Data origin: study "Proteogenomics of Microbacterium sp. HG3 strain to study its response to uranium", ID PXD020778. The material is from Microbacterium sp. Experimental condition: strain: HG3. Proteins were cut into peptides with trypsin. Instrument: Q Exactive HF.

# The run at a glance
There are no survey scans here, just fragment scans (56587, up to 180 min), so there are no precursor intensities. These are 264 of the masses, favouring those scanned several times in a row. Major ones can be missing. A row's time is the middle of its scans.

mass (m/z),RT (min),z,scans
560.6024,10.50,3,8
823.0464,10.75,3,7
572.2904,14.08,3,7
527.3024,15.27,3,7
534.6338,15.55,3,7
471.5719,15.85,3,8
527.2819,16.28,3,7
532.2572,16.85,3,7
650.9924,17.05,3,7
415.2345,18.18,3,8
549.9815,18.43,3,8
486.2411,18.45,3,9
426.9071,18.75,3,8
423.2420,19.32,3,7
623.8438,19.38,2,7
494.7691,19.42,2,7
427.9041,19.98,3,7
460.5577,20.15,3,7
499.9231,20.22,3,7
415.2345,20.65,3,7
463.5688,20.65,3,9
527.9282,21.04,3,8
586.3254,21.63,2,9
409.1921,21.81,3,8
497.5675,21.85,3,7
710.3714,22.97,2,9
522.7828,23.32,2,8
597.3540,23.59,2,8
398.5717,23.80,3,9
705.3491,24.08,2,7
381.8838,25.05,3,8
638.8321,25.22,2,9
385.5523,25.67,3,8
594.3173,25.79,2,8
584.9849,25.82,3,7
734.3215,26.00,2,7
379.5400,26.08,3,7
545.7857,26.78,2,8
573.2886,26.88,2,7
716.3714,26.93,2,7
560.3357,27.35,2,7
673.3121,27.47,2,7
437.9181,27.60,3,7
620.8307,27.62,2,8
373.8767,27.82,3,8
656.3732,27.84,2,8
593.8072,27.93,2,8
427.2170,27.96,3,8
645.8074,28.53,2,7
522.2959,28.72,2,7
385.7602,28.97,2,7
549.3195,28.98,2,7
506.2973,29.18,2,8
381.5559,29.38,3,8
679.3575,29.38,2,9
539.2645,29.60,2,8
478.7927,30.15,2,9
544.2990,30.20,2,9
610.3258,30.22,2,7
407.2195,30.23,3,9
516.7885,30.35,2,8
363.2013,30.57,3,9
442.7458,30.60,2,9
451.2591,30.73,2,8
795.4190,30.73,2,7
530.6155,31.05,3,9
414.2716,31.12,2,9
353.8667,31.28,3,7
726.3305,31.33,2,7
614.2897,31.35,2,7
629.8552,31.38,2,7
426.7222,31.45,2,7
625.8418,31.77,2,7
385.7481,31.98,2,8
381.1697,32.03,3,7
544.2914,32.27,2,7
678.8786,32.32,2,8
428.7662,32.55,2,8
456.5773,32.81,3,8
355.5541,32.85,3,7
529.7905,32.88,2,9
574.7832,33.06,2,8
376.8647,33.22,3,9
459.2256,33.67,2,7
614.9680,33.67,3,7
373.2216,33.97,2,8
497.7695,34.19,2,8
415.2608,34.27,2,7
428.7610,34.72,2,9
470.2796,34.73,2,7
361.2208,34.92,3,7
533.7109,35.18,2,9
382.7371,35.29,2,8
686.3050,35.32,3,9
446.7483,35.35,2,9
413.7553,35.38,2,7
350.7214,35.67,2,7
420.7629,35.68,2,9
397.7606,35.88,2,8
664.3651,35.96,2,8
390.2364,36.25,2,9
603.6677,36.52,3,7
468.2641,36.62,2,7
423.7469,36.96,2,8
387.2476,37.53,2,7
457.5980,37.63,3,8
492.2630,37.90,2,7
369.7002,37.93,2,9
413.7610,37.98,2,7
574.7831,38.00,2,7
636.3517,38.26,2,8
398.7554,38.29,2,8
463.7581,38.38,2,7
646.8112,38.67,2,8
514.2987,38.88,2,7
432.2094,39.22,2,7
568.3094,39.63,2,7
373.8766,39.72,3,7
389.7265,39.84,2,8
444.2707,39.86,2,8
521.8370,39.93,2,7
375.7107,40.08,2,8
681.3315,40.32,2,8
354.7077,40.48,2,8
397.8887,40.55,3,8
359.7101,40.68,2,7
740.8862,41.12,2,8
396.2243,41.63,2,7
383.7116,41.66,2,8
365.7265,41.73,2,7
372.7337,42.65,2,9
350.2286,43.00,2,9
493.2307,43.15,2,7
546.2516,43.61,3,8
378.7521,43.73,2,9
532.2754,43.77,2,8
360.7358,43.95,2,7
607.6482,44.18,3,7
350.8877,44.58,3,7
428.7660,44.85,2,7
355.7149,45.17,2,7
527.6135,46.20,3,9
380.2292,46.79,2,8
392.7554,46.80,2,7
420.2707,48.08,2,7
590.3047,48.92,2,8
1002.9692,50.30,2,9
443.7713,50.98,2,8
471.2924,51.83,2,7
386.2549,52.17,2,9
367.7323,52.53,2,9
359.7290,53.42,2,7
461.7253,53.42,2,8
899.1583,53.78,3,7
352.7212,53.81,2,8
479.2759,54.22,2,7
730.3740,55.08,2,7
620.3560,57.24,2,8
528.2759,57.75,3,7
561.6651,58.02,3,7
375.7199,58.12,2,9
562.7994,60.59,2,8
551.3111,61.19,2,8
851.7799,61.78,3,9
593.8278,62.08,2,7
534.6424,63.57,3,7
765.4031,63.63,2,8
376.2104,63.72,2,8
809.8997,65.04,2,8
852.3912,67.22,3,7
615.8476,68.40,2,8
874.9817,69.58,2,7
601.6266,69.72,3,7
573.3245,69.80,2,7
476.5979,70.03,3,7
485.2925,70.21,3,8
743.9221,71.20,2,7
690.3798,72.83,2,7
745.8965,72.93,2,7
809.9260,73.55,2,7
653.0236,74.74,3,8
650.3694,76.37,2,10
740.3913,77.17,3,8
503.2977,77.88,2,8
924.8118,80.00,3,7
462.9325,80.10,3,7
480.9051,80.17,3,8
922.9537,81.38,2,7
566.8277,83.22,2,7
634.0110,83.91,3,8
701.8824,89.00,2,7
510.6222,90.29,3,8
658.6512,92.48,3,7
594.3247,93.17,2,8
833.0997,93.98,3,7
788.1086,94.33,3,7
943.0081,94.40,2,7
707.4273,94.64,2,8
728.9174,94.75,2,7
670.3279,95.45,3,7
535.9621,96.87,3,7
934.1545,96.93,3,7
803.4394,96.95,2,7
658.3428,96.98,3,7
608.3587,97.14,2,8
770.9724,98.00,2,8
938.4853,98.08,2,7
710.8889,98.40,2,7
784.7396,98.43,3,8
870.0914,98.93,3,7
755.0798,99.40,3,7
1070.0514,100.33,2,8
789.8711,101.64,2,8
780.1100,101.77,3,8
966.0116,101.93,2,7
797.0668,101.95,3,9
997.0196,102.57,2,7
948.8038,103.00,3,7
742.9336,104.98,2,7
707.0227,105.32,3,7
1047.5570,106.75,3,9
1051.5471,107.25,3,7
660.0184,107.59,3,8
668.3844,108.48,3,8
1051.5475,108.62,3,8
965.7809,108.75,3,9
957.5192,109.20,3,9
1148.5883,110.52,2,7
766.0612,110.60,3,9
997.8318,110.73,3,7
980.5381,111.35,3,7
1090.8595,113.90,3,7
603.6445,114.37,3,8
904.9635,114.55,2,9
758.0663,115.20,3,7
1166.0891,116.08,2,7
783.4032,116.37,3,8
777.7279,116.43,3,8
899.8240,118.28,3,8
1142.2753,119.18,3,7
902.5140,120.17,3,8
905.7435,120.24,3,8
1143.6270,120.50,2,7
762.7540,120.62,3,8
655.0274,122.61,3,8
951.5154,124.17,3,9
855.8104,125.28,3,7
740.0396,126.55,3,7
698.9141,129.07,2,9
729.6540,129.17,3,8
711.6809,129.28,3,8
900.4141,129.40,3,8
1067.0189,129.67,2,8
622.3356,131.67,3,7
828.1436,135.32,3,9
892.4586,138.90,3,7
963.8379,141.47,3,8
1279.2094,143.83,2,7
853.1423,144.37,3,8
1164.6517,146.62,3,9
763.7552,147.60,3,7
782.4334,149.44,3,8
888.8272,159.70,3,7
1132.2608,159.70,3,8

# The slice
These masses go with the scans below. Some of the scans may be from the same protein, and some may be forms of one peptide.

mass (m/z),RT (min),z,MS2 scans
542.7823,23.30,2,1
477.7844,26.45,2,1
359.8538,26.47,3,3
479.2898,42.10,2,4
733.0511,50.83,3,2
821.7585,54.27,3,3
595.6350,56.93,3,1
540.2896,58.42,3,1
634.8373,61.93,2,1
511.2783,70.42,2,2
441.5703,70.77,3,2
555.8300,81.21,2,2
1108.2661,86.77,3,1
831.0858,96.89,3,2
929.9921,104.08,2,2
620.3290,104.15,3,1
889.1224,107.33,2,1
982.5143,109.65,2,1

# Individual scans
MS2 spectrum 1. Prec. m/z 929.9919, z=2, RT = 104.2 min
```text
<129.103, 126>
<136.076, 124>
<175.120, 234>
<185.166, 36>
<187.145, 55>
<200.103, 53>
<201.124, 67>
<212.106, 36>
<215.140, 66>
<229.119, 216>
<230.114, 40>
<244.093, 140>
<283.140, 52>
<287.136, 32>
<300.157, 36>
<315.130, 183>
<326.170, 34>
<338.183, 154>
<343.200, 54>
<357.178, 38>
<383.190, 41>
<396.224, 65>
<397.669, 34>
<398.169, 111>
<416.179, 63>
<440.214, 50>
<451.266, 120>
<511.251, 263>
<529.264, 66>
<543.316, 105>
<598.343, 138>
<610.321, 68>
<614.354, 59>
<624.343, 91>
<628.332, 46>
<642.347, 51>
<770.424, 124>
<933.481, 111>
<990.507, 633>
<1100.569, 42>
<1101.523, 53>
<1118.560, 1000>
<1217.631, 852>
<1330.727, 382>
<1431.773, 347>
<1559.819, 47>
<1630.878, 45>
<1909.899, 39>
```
Marked peaks: 175.120 -> y1 | 338.183 -> y2 | 451.266 -> y3 | 598.343 -> y4 | 770.424 -> y6 | 933.481 -> y7 | 990.507 -> y8 | 1118.560 -> y9 | 1217.631 -> y10 | 1330.727 -> y11 | 1431.773 -> y12 | 1559.819 -> y14 | 1630.878 -> y15 | 229.119 -> b2 | 300.157 -> b3 | 357.178 -> b4 | 529.264 -> b6 | 642.347 -> b7 | 1100.569 -> y9-18 | 1101.523 -> y9-17 | 511.251 -> b6-18 | 624.343 -> b7-18 | 201.124 -> a2 | 614.354 -> a7 | 187.145 -> internal TL-28 | 200.103 -> internal AGA | 212.106 -> internal GAT-18 | 215.140 -> internal TL | 230.114 -> internal GAT | 244.093 -> internal DAG | 315.130 -> internal DAGA | 343.200 -> internal GATL | 136.076 -> imm Y
Assignment: IDAGATLVQGYTAFLYR
Estimated confidence: very likely
Other possibilities: LDAGATLVQGYTAFLYR [long shot]
The sequence fits with Ile and with Leu.

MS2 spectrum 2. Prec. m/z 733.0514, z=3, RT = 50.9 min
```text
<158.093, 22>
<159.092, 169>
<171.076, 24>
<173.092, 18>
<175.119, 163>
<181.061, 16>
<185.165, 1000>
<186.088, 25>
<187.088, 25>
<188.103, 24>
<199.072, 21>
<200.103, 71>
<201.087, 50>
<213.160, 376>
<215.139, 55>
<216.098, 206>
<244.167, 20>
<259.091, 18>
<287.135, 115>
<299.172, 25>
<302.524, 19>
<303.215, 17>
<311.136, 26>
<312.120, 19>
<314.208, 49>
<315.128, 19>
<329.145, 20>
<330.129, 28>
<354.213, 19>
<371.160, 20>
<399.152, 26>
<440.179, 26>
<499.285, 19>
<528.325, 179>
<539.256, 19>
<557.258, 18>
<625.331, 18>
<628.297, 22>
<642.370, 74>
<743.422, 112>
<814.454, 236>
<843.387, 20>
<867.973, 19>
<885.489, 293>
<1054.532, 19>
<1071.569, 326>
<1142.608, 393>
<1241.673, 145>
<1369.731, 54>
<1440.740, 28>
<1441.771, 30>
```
Marked peaks: 175.119 -> y1 | 303.215 -> y2 | 528.325 -> y4 | 642.370 -> y5 | 743.422 -> y6 | 814.454 -> y7 | 885.489 -> y8 | 1071.569 -> y9 | 1142.608 -> y10 | 1241.673 -> y11 | 1369.731 -> y12 | 213.160 -> b2 | 314.208 -> b3 | 499.285 -> b5 | 158.093 -> y1-17 | 1054.532 -> y9-17 | 185.165 -> a2 | 173.092 -> internal AT | 186.088 -> internal NA | 188.103 -> internal TN-28 | 200.103 -> internal AQ | 201.087 -> internal AE | 215.139 -> internal IT | 216.098 -> internal TN | 259.091 -> internal EE | 287.135 -> internal TNA | 299.172 -> internal AQV | 311.136 -> internal EAQ-18 | 312.120 -> internal AEE-18 | 315.128 -> internal NAE | 329.145 -> internal EAQ | 330.129 -> internal AEE | 354.213 -> internal PQK | 159.092 -> imm W
Assignment: VITNAEEAQVAWAATNPQKR
Estimated confidence: near certain

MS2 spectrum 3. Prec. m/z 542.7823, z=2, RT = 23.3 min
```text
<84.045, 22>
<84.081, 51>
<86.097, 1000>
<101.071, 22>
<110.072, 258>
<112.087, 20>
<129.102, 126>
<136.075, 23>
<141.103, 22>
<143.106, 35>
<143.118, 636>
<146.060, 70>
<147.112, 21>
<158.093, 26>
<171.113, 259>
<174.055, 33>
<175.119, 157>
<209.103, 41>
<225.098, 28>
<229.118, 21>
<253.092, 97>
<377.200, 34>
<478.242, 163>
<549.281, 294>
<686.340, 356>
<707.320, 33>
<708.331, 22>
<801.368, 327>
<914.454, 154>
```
Marked peaks: 175.119 -> y1 | 377.200 -> y3 | 478.242 -> y4 | 549.281 -> y5 | 686.340 -> y6 | 801.368 -> y7 | 914.454 -> y8 | 171.113 -> b2 | 158.093 -> y1-17 | 143.118 -> a2 | 209.103 -> internal HA | 225.098 -> internal DH-28 | 229.118 -> internal ID | 253.092 -> internal DH | 86.097 -> imm L/I | 110.072 -> imm H | 112.087 -> imm R-17
Assignment: GIIDHATMAR
Estimated confidence: near certain

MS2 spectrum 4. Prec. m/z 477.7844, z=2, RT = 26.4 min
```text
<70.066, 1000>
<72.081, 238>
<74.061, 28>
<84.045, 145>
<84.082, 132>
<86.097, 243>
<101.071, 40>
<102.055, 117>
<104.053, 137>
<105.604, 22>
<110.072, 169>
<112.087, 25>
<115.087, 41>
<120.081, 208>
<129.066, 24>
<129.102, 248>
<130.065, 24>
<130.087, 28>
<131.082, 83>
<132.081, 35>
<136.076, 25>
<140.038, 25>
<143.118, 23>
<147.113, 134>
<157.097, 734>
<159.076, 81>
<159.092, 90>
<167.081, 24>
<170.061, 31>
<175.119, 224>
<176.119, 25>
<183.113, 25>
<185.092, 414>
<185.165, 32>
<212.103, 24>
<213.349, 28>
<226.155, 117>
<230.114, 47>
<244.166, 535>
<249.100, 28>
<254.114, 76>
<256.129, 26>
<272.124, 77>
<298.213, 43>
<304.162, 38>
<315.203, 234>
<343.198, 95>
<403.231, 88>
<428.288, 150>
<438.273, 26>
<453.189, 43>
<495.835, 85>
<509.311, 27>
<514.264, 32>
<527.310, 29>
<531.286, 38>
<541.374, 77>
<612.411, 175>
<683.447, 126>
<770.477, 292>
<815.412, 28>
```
Marked peaks: 147.113 -> y1 | 244.166 -> y2 | 315.203 -> y3 | 428.288 -> y4 | 541.374 -> y5 | 612.411 -> y6 | 683.447 -> y7 | 770.477 -> y8 | 185.092 -> b2 | 272.124 -> b3 | 129.102 -> y1-18 | 130.087 -> y1-17 | 226.155 -> y2-18 | 167.081 -> b2-18 | 254.114 -> b3-18 | 157.097 -> a2 | 131.082 -> internal SA-28 | 159.076 -> internal SA | 212.103 -> internal SAA-18 | 230.114 -> internal SAA | 256.129 -> internal PSA | 298.213 -> internal AII | 343.198 -> internal SAAI | 70.066 -> imm P | 84.082 -> imm K-17 | 86.097 -> imm L/I
Assignment: SPSAAIIAPK
Estimated confidence: near certain

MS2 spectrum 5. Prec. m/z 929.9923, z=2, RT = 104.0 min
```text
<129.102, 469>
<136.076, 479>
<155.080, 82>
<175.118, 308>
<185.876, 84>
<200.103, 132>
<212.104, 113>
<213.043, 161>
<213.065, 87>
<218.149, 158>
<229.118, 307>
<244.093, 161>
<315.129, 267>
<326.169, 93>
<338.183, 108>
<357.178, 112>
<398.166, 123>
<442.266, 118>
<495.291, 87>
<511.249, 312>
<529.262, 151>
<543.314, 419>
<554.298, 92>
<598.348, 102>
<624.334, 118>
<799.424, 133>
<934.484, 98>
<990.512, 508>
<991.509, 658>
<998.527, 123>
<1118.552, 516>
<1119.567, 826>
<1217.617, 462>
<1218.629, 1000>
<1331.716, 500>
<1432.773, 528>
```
Same precursor as scan 1 and at about the same time. The peaks in common include scan 1's b2, b4, b6, y1, y2, y8, y9 and y10.
Marked peaks: 175.118 -> y1 | 338.183 -> y2 | 990.512 -> y8 | 1118.552 -> y9 | 1217.617 -> y10 | 229.118 -> b2 | 357.178 -> b4 | 529.262 -> b6 | 511.249 -> b6-18 | 624.334 -> b7-18 | 200.103 -> internal AGA | 244.093 -> internal DAG | 315.129 -> internal DAGA | 442.266 -> internal TLVQ | 136.076 -> imm Y
Assignment: IDAGATLVQGYTAFLYR
Estimated confidence: very likely
Other possibilities: LDAGATLVQGYTAFLYR [long shot]
The sequence fits with Ile and with Leu.

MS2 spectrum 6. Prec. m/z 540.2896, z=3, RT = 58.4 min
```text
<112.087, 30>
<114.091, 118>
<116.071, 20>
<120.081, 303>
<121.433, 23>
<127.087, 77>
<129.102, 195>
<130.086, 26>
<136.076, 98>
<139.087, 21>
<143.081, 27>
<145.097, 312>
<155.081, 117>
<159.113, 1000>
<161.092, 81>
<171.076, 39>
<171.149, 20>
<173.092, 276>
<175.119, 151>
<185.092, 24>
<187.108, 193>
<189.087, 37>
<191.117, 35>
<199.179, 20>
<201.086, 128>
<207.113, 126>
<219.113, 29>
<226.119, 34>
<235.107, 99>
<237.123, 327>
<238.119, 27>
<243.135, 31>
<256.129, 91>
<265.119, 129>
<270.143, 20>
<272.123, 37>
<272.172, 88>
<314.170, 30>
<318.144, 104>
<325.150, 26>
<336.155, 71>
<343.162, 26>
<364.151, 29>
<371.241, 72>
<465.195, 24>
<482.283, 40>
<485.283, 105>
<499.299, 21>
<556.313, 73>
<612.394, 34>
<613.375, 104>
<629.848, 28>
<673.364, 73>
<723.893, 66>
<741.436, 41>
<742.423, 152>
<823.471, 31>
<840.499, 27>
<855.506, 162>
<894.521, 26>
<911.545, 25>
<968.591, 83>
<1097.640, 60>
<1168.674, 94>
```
Marked peaks: 175.119 -> y1 | 272.172 -> y2 | 612.394 -> y5 | 741.436 -> y6 | 840.499 -> y7 | 911.545 -> y8 | 556.313 -> y10^2 | 629.848 -> y11^2 | 673.364 -> y12^2 | 723.893 -> y13^2 | 173.092 -> b2 | 482.283 -> y4-17 | 823.471 -> y7-17 | 894.521 -> y8-17 | 155.081 -> b2-18 | 256.129 -> b3-18 | 343.162 -> b4-18 | 145.097 -> a2 | 272.123 -> internal AEA | 314.170 -> internal ELA | 318.144 -> internal TSF-18 | 336.155 -> internal TSF | 112.087 -> imm R-17 | 120.081 -> imm F
Assignment: ATTSFAEAVELARPR
Estimated confidence: near certain
Likely interfering peptide: SVTYAELLEKNPVR, 3+, precursor 540.30. Ions: 187.108 -> b2 | 371.241 -> y3 | 485.283 -> y4 | 613.375 -> y5 | 742.423 -> y6 | 855.506 -> y7 | 968.591 -> y8 | 1168.674 -> y10

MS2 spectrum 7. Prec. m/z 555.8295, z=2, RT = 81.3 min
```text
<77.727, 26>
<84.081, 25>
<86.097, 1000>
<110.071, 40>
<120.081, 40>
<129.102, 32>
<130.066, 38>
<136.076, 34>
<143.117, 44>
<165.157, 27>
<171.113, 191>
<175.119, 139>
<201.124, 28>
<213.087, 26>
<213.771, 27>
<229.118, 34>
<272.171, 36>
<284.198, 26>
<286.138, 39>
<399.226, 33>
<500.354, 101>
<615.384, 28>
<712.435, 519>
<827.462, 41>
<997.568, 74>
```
Marked peaks: 175.119 -> y1 | 500.354 -> y4 | 615.384 -> y5 | 712.435 -> y6 | 827.462 -> y7 | 997.568 -> y9 | 171.113 -> b2 | 284.198 -> b3 | 399.226 -> b4 | 143.117 -> a2 | 201.124 -> internal LD-28 | 213.087 -> internal DP | 229.118 -> internal LD | 286.138 -> internal GLD | 86.097 -> imm L/I
Assignment: LGLDPDLLVR
Estimated confidence: near certain

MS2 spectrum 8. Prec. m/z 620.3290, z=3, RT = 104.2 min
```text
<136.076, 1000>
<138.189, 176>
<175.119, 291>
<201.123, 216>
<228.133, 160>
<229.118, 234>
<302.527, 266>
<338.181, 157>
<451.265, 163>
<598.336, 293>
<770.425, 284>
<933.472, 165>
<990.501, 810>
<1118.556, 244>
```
Same neutral mass as scan 1, at another charge and at about the same time. Shared peaks include scan 1's y1, y2, y3, y4, y6, y7, y8 and y9.
Marked peaks: 175.119 -> y1 | 338.181 -> y2 | 451.265 -> y3 | 598.336 -> y4 | 770.425 -> y6 | 933.472 -> y7 | 990.501 -> y8 | 1118.556 -> y9 | 229.118 -> b2 | 201.123 -> a2 | 228.133 -> internal VQ | 136.076 -> imm Y
Assignment: IDAGATLVQGYTAFLYR
Estimated confidence: very likely
Other possibilities: LDAGATLVQGYTAFLYR [long shot]
The sequence fits with Ile and with Leu.

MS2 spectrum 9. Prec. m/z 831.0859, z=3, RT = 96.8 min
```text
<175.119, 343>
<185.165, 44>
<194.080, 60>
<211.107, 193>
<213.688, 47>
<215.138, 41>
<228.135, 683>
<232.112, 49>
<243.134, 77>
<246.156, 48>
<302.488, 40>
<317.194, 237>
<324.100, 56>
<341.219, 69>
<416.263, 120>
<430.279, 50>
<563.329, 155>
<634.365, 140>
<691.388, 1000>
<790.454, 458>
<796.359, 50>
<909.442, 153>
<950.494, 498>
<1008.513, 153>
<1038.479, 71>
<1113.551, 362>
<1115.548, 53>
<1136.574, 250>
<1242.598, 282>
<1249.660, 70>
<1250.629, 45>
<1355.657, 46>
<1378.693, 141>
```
Marked peaks: 175.119 -> y1 | 246.156 -> y2 | 317.194 -> y3 | 416.263 -> y4 | 563.329 -> y5 | 634.365 -> y6 | 691.388 -> y7 | 790.454 -> y8 | 950.494 -> y9 | 1113.551 -> y10 | 1242.598 -> y11 | 1355.657 -> y12 | 228.135 -> b2 | 341.219 -> b3 | 1008.513 -> b10 | 1136.574 -> b11 | 1249.660 -> b12 | 1378.693 -> b13 | 1038.479 -> b19^2 | 211.107 -> b2-17 | 215.138 -> internal IE-28 | 243.134 -> internal IE | 324.100 -> internal YC[Carbamidomethyl]
Assignment: VQLSAAHTAEQIEYC[Carbamidomethyl]VGAFVAAR
Estimated confidence: near certain

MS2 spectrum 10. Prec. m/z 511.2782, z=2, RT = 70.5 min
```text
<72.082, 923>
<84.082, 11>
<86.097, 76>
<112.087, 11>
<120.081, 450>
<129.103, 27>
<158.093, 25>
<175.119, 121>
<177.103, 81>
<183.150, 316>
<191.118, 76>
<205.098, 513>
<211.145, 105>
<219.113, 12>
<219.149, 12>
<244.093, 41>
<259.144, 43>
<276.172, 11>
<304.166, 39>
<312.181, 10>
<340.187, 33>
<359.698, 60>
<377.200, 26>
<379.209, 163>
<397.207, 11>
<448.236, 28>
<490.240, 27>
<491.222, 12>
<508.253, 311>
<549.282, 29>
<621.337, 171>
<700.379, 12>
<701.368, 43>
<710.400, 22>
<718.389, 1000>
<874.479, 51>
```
Marked peaks: 175.119 -> y1 | 379.209 -> y3 | 508.253 -> y4 | 621.337 -> y5 | 718.389 -> y6 | 359.698 -> y6^2 | 874.479 -> y8 | 205.098 -> b2 | 304.166 -> b3 | 158.093 -> y1-17 | 490.240 -> y4-18 | 491.222 -> y4-17 | 701.368 -> y6-17 | 177.103 -> a2 | 276.172 -> a3 | 183.150 -> internal PI-28 | 211.145 -> internal PI | 340.187 -> internal PIE | 397.207 -> internal PIEG | 72.082 -> imm V | 86.097 -> imm L/I | 112.087 -> imm R-17 | 120.081 -> imm F
Assignment: FGVPIEGFR
Estimated confidence: near certain

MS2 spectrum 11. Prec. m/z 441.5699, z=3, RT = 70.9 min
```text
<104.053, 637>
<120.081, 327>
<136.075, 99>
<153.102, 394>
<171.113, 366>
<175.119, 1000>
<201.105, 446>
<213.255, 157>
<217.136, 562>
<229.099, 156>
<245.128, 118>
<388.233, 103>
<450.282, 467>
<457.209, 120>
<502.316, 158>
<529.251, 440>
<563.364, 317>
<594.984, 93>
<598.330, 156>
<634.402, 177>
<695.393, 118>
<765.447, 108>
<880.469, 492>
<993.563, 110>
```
Marked peaks: 175.119 -> y1 | 450.282 -> y3 | 563.364 -> y4 | 634.402 -> y5 | 765.447 -> y6 | 880.469 -> y7 | 993.563 -> y8 | 171.113 -> a2 | 201.105 -> internal PM-28 | 229.099 -> internal PM | 457.209 -> internal PMLD | 104.053 -> imm M | 120.081 -> imm F
Assignment: TPMLDMALFKR
Estimated confidence: near certain

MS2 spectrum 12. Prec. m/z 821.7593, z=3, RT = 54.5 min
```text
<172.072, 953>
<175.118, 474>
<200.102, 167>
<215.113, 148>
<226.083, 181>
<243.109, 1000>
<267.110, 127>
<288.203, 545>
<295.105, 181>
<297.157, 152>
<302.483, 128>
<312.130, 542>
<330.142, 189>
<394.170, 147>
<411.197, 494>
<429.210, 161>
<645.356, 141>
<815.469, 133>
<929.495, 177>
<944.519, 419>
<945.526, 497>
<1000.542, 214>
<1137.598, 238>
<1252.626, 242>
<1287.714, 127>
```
Marked peaks: 175.118 -> y1 | 288.203 -> y2 | 645.356 -> y5 | 815.469 -> y7 | 929.495 -> y8 | 1000.542 -> y9 | 1137.598 -> y10 | 1252.626 -> y11 | 172.072 -> b2 | 243.109 -> b3 | 330.142 -> b4 | 429.210 -> b5 | 226.083 -> b3-17 | 312.130 -> b4-18 | 411.197 -> b5-18 | 215.113 -> a3
Assignment: NGASVVVNDLNKDHANAVVEEIR
Estimated confidence: near certain

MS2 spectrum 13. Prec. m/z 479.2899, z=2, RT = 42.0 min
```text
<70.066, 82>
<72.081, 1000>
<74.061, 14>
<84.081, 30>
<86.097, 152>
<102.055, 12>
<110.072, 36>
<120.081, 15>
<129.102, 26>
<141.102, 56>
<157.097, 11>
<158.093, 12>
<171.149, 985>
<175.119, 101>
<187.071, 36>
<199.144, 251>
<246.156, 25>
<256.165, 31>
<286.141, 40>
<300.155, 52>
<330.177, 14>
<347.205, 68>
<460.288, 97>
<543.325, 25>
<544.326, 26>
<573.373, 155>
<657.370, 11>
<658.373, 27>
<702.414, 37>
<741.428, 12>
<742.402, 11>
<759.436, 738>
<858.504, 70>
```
Marked peaks: 175.119 -> y1 | 246.156 -> y2 | 347.205 -> y3 | 460.288 -> y4 | 573.373 -> y5 | 702.414 -> y6 | 759.436 -> y7 | 858.504 -> y8 | 199.144 -> b2 | 256.165 -> b3 | 158.093 -> y1-17 | 330.177 -> y3-17 | 741.428 -> y7-18 | 171.149 -> a2 | 129.102 -> internal VG-28 | 157.097 -> internal VG | 187.071 -> internal GE | 286.141 -> internal VGE | 300.155 -> internal GEL | 72.081 -> imm V | 74.061 -> imm T | 86.097 -> imm L/I | 102.055 -> imm E
Assignment: VVGELLTAR
Estimated confidence: near certain

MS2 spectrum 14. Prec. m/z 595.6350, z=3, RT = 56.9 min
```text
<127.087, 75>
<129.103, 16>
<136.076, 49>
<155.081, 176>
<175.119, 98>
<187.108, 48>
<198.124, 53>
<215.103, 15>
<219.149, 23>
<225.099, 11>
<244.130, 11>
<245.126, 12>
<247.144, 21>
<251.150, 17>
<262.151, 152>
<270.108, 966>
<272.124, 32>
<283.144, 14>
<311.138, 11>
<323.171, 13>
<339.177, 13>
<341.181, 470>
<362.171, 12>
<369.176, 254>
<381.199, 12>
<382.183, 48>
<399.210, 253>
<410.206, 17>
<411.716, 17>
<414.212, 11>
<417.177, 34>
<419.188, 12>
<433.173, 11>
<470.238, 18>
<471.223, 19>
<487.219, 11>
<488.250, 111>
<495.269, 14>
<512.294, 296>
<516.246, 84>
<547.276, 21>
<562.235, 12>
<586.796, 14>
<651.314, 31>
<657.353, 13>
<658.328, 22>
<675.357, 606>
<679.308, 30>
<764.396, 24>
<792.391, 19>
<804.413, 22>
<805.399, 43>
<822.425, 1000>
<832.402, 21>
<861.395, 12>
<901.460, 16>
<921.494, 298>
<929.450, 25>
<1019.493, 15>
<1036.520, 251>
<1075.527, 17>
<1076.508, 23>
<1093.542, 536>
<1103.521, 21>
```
Marked peaks: 175.119 -> y1 | 512.294 -> y9^2 | 861.395 -> b7 | 136.076 -> imm Y
Assignment: NFNRDDVVTVSLSYR
Estimated confidence: toss-up

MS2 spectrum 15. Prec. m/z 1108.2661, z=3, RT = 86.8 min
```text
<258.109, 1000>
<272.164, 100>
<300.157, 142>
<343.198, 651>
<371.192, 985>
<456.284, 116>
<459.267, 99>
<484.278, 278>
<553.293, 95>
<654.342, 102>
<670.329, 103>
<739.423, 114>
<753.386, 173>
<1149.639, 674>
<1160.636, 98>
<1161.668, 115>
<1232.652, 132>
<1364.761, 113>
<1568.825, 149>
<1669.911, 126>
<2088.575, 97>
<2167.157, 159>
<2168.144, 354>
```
Marked peaks: nothing assigned
Assignment: unknown
A peptide near this m/z would explain some peaks: AADIIGETVATIPATEVTGFSKPALEGHVGTLR, 3+, precursor 1107.93. Ions: 258.109 -> b3 | 371.192 -> b4 | 484.278 -> b5 | 739.423 -> y7 | 1149.639 -> y11 | 1364.761 -> y13 | 1669.911 -> y16 | 2167.157 -> y21

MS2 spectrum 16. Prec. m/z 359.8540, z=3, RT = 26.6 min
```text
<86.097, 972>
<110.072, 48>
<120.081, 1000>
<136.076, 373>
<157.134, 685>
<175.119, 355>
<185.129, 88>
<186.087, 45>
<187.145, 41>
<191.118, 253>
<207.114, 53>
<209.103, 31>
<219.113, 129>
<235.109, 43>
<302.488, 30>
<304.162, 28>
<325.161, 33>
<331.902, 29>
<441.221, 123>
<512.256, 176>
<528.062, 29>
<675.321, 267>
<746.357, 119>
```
Marked peaks: 175.119 -> y1 | 304.162 -> y2 | 441.221 -> y3 | 512.256 -> y4 | 675.321 -> y5 | 746.357 -> y6 | 185.129 -> b2 | 157.134 -> a2 | 191.118 -> internal FA-28 | 207.114 -> internal AY-28 | 209.103 -> internal AH | 219.113 -> internal FA | 235.109 -> internal AY | 86.097 -> imm L/I | 110.072 -> imm H | 120.081 -> imm F | 136.076 -> imm Y
Assignment: AIFAYAHER
Estimated confidence: near certain

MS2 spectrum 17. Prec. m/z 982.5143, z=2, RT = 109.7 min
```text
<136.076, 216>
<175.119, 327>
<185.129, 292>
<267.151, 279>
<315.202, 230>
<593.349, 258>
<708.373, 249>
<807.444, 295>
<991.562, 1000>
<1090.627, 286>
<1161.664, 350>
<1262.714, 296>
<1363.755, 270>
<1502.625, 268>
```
Marked peaks: 175.119 -> y1 | 593.349 -> y5 | 708.373 -> y6 | 807.444 -> y7 | 991.562 -> y9 | 1090.627 -> y10 | 1161.664 -> y11 | 1262.714 -> y12 | 1363.755 -> y13 | 185.129 -> b2 | 136.076 -> imm Y
Assignment: ALETGETTAVALVDAYLAR
Estimated confidence: very likely

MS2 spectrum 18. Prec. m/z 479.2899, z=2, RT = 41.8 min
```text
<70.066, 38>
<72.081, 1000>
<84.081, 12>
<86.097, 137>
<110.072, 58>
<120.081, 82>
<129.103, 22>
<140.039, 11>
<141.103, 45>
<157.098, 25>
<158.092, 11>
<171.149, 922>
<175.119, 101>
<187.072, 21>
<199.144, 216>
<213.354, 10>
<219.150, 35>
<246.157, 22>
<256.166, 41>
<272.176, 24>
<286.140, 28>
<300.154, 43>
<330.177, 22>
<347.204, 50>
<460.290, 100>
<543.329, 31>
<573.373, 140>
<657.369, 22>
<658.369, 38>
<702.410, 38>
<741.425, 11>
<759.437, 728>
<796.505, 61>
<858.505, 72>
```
The same precursor as scan 13 and at about the same time. Shared peaks include that scan's y1, y2, y3, y4, y5, y6, y7 and y8.
Marked peaks: 175.119 -> y1 | 246.157 -> y2 | 347.204 -> y3 | 460.290 -> y4 | 573.373 -> y5 | 702.410 -> y6 | 759.437 -> y7 | 858.505 -> y8 | 199.144 -> b2 | 256.166 -> b3 | 158.092 -> y1-17 | 330.177 -> y3-17 | 741.425 -> y7-18 | 171.149 -> a2 | 129.103 -> internal VG-28 | 157.098 -> internal VG | 187.072 -> internal GE | 286.140 -> internal VGE | 300.154 -> internal GEL | 72.081 -> imm V | 86.097 -> imm L/I
Assignment: VVGELLTAR
Estimated confidence: near certain

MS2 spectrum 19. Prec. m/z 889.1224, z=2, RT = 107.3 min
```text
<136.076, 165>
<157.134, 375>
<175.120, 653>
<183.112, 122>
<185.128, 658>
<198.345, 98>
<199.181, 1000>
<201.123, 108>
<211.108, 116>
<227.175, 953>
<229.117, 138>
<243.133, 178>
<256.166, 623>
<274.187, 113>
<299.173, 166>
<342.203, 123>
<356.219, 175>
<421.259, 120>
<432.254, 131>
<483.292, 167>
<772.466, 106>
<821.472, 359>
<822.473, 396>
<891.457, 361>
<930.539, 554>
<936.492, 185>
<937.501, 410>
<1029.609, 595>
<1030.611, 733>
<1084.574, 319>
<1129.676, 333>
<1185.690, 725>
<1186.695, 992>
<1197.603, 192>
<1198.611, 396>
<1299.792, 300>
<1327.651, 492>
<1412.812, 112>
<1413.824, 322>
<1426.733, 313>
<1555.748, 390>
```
Marked peaks: nothing assigned
Assignment: unassigned

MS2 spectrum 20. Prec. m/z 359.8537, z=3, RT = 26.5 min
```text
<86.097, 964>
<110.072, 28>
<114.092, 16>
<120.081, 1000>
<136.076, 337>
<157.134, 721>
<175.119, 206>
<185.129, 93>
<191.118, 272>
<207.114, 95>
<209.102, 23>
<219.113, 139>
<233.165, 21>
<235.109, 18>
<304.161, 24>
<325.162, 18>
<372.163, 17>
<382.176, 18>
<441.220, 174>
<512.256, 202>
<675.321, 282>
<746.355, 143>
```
Same precursor as scan 16 and at about the same time. Recurring here: that scan's b2, y1, y2, y3, y4, y5 and y6.
Marked peaks: 175.119 -> y1 | 304.161 -> y2 | 441.220 -> y3 | 512.256 -> y4 | 675.321 -> y5 | 746.355 -> y6 | 185.129 -> b2 | 157.134 -> a2 | 191.118 -> internal FA-28 | 207.114 -> internal AY-28 | 209.102 -> internal AH | 219.113 -> internal FA | 235.109 -> internal AY | 382.176 -> internal FAY | 86.097 -> imm L/I | 110.072 -> imm H | 120.081 -> imm F | 136.076 -> imm Y
Assignment: AIFAYAHER
Estimated confidence: near certain

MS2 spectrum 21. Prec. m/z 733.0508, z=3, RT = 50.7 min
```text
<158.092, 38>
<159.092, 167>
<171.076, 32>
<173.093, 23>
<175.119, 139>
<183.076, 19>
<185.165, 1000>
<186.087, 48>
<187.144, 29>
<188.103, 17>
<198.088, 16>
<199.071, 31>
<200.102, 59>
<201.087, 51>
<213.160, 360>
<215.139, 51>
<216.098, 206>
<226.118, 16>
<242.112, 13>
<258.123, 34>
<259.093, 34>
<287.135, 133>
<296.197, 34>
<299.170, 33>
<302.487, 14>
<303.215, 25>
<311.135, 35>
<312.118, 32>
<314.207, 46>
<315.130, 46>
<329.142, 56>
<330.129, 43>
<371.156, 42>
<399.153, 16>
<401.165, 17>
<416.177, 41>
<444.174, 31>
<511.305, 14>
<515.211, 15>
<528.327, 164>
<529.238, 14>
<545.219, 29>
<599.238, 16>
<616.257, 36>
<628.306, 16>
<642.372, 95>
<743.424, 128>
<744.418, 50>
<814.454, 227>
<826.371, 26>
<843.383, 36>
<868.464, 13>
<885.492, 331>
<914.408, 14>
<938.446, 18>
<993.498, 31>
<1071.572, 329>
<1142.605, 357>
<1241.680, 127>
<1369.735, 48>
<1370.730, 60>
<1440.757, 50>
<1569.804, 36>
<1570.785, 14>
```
Same precursor as scan 2 and at about the same time. Shared peaks include that scan's y5, y6, y7, y8, y9, y10, y11 and y12.
Marked peaks: 175.119 -> y1 | 303.215 -> y2 | 528.327 -> y4 | 642.372 -> y5 | 743.424 -> y6 | 814.454 -> y7 | 885.492 -> y8 | 1071.572 -> y9 | 1142.605 -> y10 | 1241.680 -> y11 | 1369.735 -> y12 | 1440.757 -> y13 | 1569.804 -> y14 | 213.160 -> b2 | 314.207 -> b3 | 158.092 -> y1-17 | 511.305 -> y4-17 | 868.464 -> y8-17 | 296.197 -> b3-18 | 938.446 -> b9-18 | 185.165 -> a2 | 173.093 -> internal AT | 183.076 -> internal AE-18 | 186.087 -> internal NA | 187.144 -> internal IT-28 | 188.103 -> internal TN-28 | 198.088 -> internal TN-18 | 200.102 -> internal AQ | 201.087 -> internal AE | 215.139 -> internal IT | 216.098 -> internal TN | 226.118 -> internal PQ | 258.123 -> internal AW | 259.093 -> internal EE | 287.135 -> internal TNA | 299.170 -> internal AQV | 312.118 -> internal AEE-18 | 315.130 -> internal NAE | 330.129 -> internal AEE | 401.165 -> internal AEEA | 416.177 -> internal TNAE | 444.174 -> internal NAEE | 159.092 -> imm W | 1370.730 -> y12 M+1
Assignment: VITNAEEAQVAWAATNPQKR
Estimated confidence: near certain

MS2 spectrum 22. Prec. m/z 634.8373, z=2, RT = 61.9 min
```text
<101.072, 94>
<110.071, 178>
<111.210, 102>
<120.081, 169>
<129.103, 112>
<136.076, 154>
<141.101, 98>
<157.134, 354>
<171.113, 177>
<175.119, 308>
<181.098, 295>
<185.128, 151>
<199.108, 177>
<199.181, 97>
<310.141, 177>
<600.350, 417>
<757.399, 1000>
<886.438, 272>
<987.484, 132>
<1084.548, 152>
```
Marked peaks: 175.119 -> y1 | 757.399 -> y6 | 886.438 -> y7 | 987.484 -> y8 | 1084.548 -> y9 | 185.128 -> b2 | 157.134 -> a2 | 171.113 -> internal GL | 181.098 -> internal PT-18 | 199.108 -> internal PT
Assignment: ALPTEPGLWER
Estimated confidence: near certain

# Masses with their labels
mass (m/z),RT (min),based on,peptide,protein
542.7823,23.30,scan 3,GIIDHATMAR,Dihydrodipicolinate synthase family protein (A0A4Y4B659)
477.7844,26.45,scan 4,SPSAAIIAPK,Glycosyltransferase family 2 protein (A0AAD3X5U6)
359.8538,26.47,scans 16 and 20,AIFAYAHER,AMP-binding protein (A0AAD3ZYF5)
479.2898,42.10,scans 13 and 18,VVGELLTAR,-
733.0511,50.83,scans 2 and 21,VITNAEEAQVAWAATNPQKR,-
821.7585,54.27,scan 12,NGASVVVNDLNKDHANAVVEEIR,-
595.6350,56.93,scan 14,NFNRDDVVTVSLSYR (uncertain),-
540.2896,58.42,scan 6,ATTSFAEAVELARPR,Glycosyltransferase family 2 protein (A0AAD3X5U6)
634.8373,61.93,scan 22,ALPTEPGLWER,-
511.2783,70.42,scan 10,FGVPIEGFR,Dehydrogenase (A0A4Y4B541)
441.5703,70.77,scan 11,TPMLDMALFKR,-
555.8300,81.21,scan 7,LGLDPDLLVR,-
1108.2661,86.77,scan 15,no label,-
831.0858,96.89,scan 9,VQLSAAHTAEQIEYC[Carbamidomethyl]VGAFVAAR,-
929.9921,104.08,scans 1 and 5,IDAGATLVQGYTAFLYR,-
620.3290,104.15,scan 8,IDAGATLVQGYTAFLYR,-
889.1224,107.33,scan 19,no label,-
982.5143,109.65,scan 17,ALETGETTAVALVDAYLAR,-

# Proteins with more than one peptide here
- Scans 4 and 6: 2 peptides of Glycosyltransferase family 2 protein (F6W70_05895, A0AAD3X5U6, Microbacterium maritypicum). These scans cover residues 67-81 and 112-121 of its 1004 residues.